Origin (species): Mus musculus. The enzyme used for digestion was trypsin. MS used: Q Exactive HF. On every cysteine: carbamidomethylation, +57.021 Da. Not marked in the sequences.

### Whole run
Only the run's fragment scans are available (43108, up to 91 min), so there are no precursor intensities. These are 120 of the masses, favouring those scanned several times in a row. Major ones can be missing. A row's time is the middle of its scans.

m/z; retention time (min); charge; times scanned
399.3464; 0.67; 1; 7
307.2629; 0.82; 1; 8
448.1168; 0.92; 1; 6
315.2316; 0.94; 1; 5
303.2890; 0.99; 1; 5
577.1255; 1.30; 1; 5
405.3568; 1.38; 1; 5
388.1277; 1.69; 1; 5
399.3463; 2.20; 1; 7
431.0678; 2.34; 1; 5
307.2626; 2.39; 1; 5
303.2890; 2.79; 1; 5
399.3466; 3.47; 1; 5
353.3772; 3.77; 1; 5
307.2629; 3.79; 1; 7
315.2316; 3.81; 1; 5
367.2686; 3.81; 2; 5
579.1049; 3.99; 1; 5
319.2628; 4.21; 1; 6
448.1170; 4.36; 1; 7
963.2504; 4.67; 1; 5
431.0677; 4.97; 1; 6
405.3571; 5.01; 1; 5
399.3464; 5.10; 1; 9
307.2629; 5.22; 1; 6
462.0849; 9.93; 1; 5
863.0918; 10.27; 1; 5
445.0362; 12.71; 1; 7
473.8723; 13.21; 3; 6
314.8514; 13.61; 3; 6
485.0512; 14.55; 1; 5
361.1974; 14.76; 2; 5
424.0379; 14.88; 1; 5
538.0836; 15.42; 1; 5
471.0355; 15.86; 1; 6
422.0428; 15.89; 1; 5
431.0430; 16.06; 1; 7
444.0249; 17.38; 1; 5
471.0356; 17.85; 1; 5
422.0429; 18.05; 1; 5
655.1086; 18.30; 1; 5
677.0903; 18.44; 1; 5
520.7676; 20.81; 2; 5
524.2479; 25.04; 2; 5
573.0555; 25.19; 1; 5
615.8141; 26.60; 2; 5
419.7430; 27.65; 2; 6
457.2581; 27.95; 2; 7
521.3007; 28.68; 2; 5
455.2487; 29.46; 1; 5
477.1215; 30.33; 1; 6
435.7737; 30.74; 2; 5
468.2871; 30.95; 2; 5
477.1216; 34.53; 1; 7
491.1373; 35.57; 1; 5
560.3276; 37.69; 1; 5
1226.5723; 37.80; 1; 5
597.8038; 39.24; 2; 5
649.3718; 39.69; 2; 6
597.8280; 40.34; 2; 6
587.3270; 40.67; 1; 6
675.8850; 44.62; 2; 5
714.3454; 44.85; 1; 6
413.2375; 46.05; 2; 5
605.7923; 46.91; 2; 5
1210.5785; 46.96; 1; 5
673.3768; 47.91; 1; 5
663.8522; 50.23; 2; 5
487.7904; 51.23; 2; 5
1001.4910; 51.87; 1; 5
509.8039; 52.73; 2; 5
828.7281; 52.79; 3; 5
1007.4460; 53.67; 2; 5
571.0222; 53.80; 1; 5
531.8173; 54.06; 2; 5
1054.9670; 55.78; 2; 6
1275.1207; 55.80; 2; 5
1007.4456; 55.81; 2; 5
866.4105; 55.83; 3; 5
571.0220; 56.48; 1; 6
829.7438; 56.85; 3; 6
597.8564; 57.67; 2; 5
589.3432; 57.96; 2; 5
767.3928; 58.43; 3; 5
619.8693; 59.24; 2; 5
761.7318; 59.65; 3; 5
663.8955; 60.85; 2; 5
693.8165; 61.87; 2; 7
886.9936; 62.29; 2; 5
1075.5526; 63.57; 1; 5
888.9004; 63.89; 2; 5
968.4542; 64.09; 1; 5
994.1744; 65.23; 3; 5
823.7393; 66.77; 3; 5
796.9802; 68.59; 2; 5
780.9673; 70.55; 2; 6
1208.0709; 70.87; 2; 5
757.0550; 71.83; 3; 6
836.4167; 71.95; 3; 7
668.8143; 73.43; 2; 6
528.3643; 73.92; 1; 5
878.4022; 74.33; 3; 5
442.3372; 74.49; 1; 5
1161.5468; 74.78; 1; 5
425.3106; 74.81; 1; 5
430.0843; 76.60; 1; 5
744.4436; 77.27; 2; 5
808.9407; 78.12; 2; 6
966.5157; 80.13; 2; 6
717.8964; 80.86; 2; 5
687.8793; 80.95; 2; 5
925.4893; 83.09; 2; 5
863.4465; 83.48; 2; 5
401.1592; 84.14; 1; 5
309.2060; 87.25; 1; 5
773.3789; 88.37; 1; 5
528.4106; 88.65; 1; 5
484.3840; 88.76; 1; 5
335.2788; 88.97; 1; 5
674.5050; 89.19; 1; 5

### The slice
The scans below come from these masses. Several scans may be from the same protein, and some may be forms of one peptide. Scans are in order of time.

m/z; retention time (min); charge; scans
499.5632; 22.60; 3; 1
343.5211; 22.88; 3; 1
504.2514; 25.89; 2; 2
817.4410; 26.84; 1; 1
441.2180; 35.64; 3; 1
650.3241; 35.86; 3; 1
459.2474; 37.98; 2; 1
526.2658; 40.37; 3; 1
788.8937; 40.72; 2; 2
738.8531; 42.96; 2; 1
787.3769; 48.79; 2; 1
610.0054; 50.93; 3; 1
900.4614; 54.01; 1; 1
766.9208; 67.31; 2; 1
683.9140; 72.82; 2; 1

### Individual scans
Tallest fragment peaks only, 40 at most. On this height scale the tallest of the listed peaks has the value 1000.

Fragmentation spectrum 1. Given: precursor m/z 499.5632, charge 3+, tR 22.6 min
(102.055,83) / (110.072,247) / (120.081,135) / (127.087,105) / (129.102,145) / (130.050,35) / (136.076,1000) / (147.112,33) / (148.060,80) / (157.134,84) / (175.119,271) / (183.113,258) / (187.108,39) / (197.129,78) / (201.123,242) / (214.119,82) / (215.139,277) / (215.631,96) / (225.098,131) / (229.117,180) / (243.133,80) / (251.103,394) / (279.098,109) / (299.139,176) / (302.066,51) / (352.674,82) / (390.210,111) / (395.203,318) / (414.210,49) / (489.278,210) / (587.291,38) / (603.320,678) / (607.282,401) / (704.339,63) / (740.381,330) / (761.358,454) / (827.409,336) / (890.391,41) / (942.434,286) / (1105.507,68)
What each peak is: 136.08 [Y immonium], 603.32 [y5], 251.10 [internal DY-CO], 827.41 [y7], 740.38 [y6], 942.43 [y8], 175.12 [y1], 110.07 [H immonium], 201.12 [a2], 489.28 [y4], 229.12 [b2], 225.10 [internal SH], 390.21 [y3], 279.10 [internal DY], 214.12 [internal NV], 1105.51 [y9], 414.21 [y7++]
Candidate peptides:
1) LDYYDSHNVNTR [99%]

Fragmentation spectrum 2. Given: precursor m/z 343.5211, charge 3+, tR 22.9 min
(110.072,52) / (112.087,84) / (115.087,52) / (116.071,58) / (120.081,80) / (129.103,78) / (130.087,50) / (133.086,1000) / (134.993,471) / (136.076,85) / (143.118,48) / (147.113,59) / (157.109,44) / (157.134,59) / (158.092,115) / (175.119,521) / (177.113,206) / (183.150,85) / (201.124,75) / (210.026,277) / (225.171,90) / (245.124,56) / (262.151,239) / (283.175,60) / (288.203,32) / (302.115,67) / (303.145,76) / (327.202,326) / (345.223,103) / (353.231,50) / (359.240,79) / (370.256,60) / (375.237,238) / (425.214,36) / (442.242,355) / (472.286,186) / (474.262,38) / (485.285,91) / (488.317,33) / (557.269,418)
What each peak is: 175.12 [y1], 557.27 [b5], 442.24 [b4], 262.15 [y2], 375.24 [y3], 472.29 [y4], 158.09 [y1-NH3], 112.09 [R-NH3 immonium], 245.12 [y2-NH3], 157.11 [y1-H2O], 425.21 [b4-NH3]
Candidate peptides:
1) RLGDDPLSR [99%]

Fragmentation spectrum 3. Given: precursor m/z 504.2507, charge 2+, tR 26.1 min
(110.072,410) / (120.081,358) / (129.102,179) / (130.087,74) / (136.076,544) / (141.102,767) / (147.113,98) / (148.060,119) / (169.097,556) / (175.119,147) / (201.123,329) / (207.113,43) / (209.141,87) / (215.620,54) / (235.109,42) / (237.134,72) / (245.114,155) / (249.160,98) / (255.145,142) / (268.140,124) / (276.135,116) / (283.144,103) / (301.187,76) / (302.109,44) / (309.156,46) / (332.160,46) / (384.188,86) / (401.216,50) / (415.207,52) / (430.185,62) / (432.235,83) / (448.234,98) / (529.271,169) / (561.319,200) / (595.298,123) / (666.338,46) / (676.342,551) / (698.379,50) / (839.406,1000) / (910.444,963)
What each peak is: 839.41 [y6], 910.44 [y7], 141.10 [a2], 169.10 [b2], 676.34 [y5], 136.08 [Y immonium], 120.08 [F immonium], 529.27 [y4], 245.11 [y2], 595.30 [internal YFQR], 148.06 [y1], 276.14 [internal FQ], 384.19 [y3-NH3], 432.24 [internal FQR], 401.22 [y3], 332.16 [b3], 207.11 [internal AY-CO], 235.11 [internal AY]
Candidate peptides:
1) PAYFQRPE [99%]

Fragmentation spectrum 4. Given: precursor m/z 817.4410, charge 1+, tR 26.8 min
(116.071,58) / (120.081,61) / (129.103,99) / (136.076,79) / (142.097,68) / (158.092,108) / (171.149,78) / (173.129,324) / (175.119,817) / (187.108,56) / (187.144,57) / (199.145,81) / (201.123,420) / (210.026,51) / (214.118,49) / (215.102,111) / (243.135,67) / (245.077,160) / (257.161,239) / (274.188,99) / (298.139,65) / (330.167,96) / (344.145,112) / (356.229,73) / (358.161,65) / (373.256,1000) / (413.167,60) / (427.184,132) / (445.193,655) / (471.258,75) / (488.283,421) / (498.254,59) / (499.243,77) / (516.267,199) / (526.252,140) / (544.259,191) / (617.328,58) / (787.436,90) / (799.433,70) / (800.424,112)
What each peak is: 373.26 [y3], 175.12 [y1], 445.19 [b4], 488.28 [y4], 201.12 [b2], 173.13 [a2], 516.27 [a5], 544.26 [b5], 245.08 [internal ED], 526.25 [b5-H2O], 427.18 [b4-H2O], 344.15 [internal EDV], 215.10 [internal DV], 274.19 [y2], 330.17 [b3], 199.15 [internal VV], 171.15 [internal VV-CO], 471.26 [y4-NH3], 799.43 [parent-H2O], 243.14 [internal LE], 358.16 [internal LED], 617.33 [y5], 187.11 [internal DV-CO]
Candidate peptides:
1) SLEDVVR [99%]

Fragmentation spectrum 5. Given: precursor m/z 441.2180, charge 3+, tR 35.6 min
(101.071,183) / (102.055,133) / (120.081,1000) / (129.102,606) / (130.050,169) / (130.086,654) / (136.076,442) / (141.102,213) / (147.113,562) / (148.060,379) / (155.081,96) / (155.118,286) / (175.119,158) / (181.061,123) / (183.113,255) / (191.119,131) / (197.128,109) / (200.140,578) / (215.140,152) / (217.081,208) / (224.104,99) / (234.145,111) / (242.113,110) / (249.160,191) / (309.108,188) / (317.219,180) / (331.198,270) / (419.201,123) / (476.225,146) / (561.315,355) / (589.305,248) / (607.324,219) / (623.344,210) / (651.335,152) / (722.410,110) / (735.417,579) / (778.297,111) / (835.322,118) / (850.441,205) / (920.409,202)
What each peak is: 120.08 [F immonium], 130.09 [y1-NH3], 129.10 [y1-H2O], 735.42 [y6], 200.14 [a2], 147.11 [y1], 850.44 [y7], 317.22 [y3], 476.23 [internal FRDG], 102.06 [E immonium], 419.20 [internal DFR]
Candidate peptides:
1) NIDEDFRDGLK [85%]

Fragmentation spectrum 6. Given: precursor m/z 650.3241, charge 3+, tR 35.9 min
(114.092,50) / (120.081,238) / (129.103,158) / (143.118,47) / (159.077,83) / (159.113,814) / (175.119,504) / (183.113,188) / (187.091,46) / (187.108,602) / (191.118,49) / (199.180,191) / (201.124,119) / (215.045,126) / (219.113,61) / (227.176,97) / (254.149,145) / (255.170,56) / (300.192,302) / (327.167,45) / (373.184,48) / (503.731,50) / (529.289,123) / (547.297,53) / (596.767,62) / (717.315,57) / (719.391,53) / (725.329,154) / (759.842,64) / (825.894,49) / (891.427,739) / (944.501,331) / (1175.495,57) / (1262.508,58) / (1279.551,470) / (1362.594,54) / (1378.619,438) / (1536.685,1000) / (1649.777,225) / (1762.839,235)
What each peak is: 1536.69 [y14], 159.11 [a2], 891.43 [y7], 187.11 [b2], 175.12 [y1], 1279.55 [y11], 1378.62 [y12], 300.19 [b3], 1762.84 [y16], 1649.78 [y15], 199.18 [internal LL-CO], 183.11 [internal LS-H2O], 725.33 [y13++], 529.29 [y4-H2O], 201.12 [internal LS], 227.18 [internal LL], 159.08 [internal SA], 759.84 [y14-H2O++], 596.77 [y10++], 1175.50 [y10-NH3], 547.30 [y4], 503.73 [y8++], 373.18 [y3-H2O]
Candidate peptides:
1) SVLLSAVSGEDTQDRTDR [99%]

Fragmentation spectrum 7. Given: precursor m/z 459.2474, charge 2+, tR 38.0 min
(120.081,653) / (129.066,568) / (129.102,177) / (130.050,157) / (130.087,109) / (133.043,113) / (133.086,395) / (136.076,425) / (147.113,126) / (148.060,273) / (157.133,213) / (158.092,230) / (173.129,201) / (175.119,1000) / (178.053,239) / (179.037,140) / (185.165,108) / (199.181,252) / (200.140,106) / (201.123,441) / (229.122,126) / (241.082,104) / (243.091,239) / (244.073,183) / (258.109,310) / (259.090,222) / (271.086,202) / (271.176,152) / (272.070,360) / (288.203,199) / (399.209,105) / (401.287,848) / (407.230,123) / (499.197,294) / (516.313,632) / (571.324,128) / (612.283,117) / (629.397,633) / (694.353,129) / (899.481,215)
What each peak is: 175.12 [y1], 401.29 [y3], 629.40 [y5], 516.31 [y4], 272.07 [b2-NH3], 499.20 [b4-H2O], 158.09 [y1-NH3], 271.09 [b2-H2O], 288.20 [y2], 271.18 [y2-NH3], 612.28 [b5-H2O], 133.04 [C(cam) immonium]
Candidate peptides:
1) QCLDLLR [99%]

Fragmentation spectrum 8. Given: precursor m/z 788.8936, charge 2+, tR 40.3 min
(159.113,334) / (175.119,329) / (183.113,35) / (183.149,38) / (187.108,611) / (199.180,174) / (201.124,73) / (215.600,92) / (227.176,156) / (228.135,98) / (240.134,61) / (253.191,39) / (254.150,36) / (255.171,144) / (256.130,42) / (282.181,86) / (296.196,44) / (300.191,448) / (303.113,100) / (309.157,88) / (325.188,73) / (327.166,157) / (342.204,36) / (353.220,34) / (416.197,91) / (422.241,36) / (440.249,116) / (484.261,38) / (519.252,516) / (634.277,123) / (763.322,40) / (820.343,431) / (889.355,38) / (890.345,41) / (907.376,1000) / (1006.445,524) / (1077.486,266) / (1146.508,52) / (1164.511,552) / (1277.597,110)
Relative to scan 6, this peptide measures about 372.18 Da lighter. Shared peaks include scan 6's b2, b3 and y1. Moved by the same mass: that scan's y7 to 519.25 (y4 here), y11 to 907.38 (y8 here), y12 to 1006.45 (y9 here), y14 to 1164.51 (y11 here), y15 to 1277.60 (y12 here).
What each peak is: 907.38 [y8], 187.11 [b2], 1164.51 [y11], 1006.45 [y9], 519.25 [y4], 300.19 [b3], 820.34 [y7], 159.11 [a2], 175.12 [y1], 1077.49 [y10], 199.18 [internal LL-CO], 227.18 [internal LL], 634.28 [y5], 1277.60 [y12], 282.18 [b3-H2O], 201.12 [internal LS], 1146.51 [y11-H2O], 890.35 [y8-NH3], 763.32 [y6], 183.11 [internal LS-H2O]
Candidate peptides:
1) SVLLSAVSGEDTQDR [99%]

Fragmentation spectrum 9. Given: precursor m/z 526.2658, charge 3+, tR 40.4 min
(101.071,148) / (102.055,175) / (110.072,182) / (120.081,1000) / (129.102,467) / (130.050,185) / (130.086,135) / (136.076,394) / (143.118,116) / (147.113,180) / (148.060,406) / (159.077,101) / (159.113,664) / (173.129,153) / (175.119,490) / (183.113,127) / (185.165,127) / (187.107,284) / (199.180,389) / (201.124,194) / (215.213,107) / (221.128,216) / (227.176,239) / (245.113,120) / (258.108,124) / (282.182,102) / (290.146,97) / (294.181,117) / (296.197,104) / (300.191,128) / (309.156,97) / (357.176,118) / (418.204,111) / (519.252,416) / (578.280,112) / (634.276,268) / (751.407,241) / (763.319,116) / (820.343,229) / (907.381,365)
Same neutral mass as scan 8, at another charge and at about the same time. The peaks in common include that scan's b2, b3, y1, y4, y5, y6, y7 and y8.
What each peak is: 159.11 [a2], 175.12 [y1], 519.25 [y4], 907.38 [y8], 187.11 [b2], 634.28 [y5], 820.34 [y7], 102.06 [E immonium], 101.07 [Q immonium], 300.19 [b3], 763.32 [y6], 418.20 [y3], 282.18 [b3-H2O], 290.15 [y2]
Candidate peptides:
1) SVLLSAVSGEDTQDR [99%]

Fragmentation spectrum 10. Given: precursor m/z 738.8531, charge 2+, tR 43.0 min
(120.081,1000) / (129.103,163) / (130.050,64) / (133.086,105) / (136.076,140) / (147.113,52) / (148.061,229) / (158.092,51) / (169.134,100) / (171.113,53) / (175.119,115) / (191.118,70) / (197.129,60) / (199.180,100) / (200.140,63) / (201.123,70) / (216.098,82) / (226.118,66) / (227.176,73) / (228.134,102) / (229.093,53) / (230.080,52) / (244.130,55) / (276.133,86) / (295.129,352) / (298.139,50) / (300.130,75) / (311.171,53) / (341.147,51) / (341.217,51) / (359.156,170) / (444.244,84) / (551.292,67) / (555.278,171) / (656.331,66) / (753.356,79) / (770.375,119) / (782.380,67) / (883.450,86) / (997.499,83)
What each peak is: 120.08 [F immonium], 295.13 [y2], 148.06 [y1], 555.28 [b5], 359.16 [b3], 770.38 [b7], 228.13 [internal NL], 169.13 [internal PV-CO], 883.45 [b8], 997.50 [b9], 216.10 [internal TN], 300.13 [internal NNA], 201.12 [internal VT], 656.33 [b6], 226.12 [b2-H2O], 130.05 [y1-H2O], 200.14 [internal NL-CO], 197.13 [internal PV], 244.13 [b2], 229.09 [internal NN], 341.15 [b3-H2O]
Candidate peptides:
1) KDDPVTNLNNAFE [99%]

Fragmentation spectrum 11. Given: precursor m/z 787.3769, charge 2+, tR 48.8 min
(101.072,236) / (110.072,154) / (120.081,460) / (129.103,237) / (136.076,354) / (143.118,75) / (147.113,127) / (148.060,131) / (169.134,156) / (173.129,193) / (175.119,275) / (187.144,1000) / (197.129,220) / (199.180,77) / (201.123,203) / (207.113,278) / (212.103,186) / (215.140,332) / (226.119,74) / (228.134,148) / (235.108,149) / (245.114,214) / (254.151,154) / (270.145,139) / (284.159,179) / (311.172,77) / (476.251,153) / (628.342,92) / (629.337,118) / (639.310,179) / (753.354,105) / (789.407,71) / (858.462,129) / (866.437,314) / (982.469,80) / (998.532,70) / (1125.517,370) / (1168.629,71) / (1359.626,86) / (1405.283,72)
What each peak is: 187.14 [a2], 120.08 [F immonium], 1125.52 [y10], 136.08 [Y immonium], 215.14 [b2], 866.44 [y7], 207.11 [internal SF-CO], 197.13 [b2-H2O], 201.12 [internal LS], 173.13 [internal LS-CO], 639.31 [y5], 284.16 [b3-H2O], 476.25 [y4], 235.11 [internal SF], 228.13 [internal LN], 148.06 [y1], 753.35 [y6], 1359.63 [y12]
Candidate peptides:
1) TLSFGSDLNYATRE [99%]

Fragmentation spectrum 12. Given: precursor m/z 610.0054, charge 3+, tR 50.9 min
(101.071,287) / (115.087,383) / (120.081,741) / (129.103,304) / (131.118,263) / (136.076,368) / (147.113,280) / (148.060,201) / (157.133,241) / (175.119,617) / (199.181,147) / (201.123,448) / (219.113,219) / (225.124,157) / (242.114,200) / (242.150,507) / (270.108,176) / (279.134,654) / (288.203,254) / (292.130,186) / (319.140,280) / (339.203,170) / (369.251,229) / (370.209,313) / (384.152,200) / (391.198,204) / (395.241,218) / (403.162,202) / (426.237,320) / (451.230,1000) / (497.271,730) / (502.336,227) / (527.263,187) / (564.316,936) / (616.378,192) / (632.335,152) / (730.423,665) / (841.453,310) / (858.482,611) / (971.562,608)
What each peak is: 730.42 [y6], 175.12 [y1], 858.48 [y7], 971.56 [y8], 242.15 [b2], 136.08 [Y immonium], 370.21 [b3], 841.45 [y7-NH3], 101.07 [Q immonium], 288.20 [y2], 502.34 [y4], 391.20 [internal QYV], 616.38 [y5], 339.20 [internal PQL], 225.12 [b2-NH3], 632.34 [b5]
Candidate peptides:
1) LQQYVPQLQNNTILR [99%]

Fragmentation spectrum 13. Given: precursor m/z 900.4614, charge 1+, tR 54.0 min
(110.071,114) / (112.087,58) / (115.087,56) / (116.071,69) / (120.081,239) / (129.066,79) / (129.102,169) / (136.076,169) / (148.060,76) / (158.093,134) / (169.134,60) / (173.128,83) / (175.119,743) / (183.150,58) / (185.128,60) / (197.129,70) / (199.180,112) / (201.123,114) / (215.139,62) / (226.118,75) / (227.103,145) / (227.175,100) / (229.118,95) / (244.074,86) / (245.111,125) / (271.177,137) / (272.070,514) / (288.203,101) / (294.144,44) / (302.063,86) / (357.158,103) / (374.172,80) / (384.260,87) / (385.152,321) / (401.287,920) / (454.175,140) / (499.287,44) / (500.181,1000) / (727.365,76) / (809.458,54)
Relative to scan 7, the neutral mass is about 17.03 Da lighter. Recurring here: scan 7's y1, y2 and y3.
What each peak is: 500.18 [b4], 401.29 [y3], 175.12 [y1], 272.07 [b2], 385.15 [b3], 201.12 [internal LD-CO], 199.18 [internal LL-CO], 357.16 [a3], 288.20 [y2], 227.18 [internal LL], 229.12 [internal LD], 244.07 [a2], 112.09 [R-NH3 immonium], 499.29 [y4-NH3]
Candidate peptides:
1) (-17.03)-QCLDLLR [98%]

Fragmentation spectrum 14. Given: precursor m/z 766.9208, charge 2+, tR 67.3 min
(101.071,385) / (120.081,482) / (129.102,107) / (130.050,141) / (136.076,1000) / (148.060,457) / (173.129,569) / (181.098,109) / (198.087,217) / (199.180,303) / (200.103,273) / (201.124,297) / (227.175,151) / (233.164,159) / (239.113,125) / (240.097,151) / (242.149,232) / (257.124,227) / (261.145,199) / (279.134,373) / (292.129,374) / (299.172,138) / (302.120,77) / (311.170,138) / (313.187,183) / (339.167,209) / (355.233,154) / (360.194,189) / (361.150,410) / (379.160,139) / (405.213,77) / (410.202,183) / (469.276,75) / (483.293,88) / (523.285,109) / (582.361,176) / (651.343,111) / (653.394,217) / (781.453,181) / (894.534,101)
What each peak is: 136.08 [Y immonium], 148.06 [y1], 361.15 [internal YQS-H2O], 101.07 [Q immonium], 199.18 [a2], 653.39 [b6], 261.15 [y2], 313.19 [internal AQI], 781.45 [b7], 582.36 [b5], 355.23 [b3], 227.18 [b2], 130.05 [y1-H2O], 379.16 [internal YQS], 299.17 [internal QVA], 894.53 [b8], 483.29 [b4], 405.21 [internal QIY], 469.28 [internal LQQV]
Candidate peptides:
1) LLQQVAQIYQSIE [99%]

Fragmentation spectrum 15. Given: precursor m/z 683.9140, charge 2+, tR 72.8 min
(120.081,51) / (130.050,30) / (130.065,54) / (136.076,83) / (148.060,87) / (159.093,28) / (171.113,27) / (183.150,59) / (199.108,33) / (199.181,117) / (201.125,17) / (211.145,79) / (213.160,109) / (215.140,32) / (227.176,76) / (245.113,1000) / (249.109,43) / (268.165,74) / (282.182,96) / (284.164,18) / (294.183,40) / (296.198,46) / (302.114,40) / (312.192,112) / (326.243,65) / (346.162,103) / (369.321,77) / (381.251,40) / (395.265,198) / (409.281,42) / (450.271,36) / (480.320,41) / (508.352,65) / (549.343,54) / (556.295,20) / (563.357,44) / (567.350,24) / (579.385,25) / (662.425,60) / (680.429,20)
What each peak is: 245.11 [y2], 199.18 [internal LL-CO], 312.19 [internal PIT], 213.16 [b2], 346.16 [y3], 148.06 [y1], 211.15 [internal IP], 227.18 [internal LL], 326.24 [b3], 183.15 [internal IP-CO], 480.32 [b5-H2O], 294.18 [internal PIT-H2O], 199.11 [internal TP], 215.14 [internal TL], 130.05 [y1-H2O], 171.11 [internal TP-CO], 680.43 [b7-H2O], 556.30 [y5], 201.13 [internal LS]
Candidate peptides:
1) VLLATLSIPITPE [99%]

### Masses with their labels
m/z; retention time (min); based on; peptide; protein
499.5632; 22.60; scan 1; LDYYDSHNVNTR; Actn4
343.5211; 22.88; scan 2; RLGDDPLSR; Eif3a
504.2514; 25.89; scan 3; PAYFQRPE; Eif3a
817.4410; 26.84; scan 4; SLEDVVR; Eif3a
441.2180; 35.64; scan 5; NIDEDFRDGLK; Actn4
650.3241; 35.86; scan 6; SVLLSAVSGEDTQDRTDR; Eif3a
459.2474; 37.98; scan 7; QCLDLLR; Eif3a
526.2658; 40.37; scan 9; SVLLSAVSGEDTQDR; Eif3a
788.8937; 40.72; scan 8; SVLLSAVSGEDTQDR; Eif3a
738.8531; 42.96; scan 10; KDDPVTNLNNAFE; Actn4
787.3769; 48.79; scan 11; TLSFGSDLNYATRE; Eif3a
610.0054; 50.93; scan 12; LQQYVPQLQNNTILR; Eif3a
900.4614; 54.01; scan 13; (-17.03)-QCLDLLR; Eif3a
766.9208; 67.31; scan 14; LLQQVAQIYQSIE; Eif3a
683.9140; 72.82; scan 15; VLLATLSIPITPE; Eif3a

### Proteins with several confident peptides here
- Scans 1, 5 and 10: 3 peptides of Alpha-actinin-4 (Actn4, P57780). These scans cover residues 74-84, 218-230 and 484-495 of its 912 residues.
- Scans 2, 3, 4, 6, 7, 8, 9, 11, 12, 13, 14 and 15: 10 peptides of Eukaryotic translation initiation factor 3 subunit A (Eif3a, P23116). These scans cover residues 2-9, 85-91, 126-143, 159-165, 322-334, 424-451, 490-503 and 877-885 of its 1344 residues.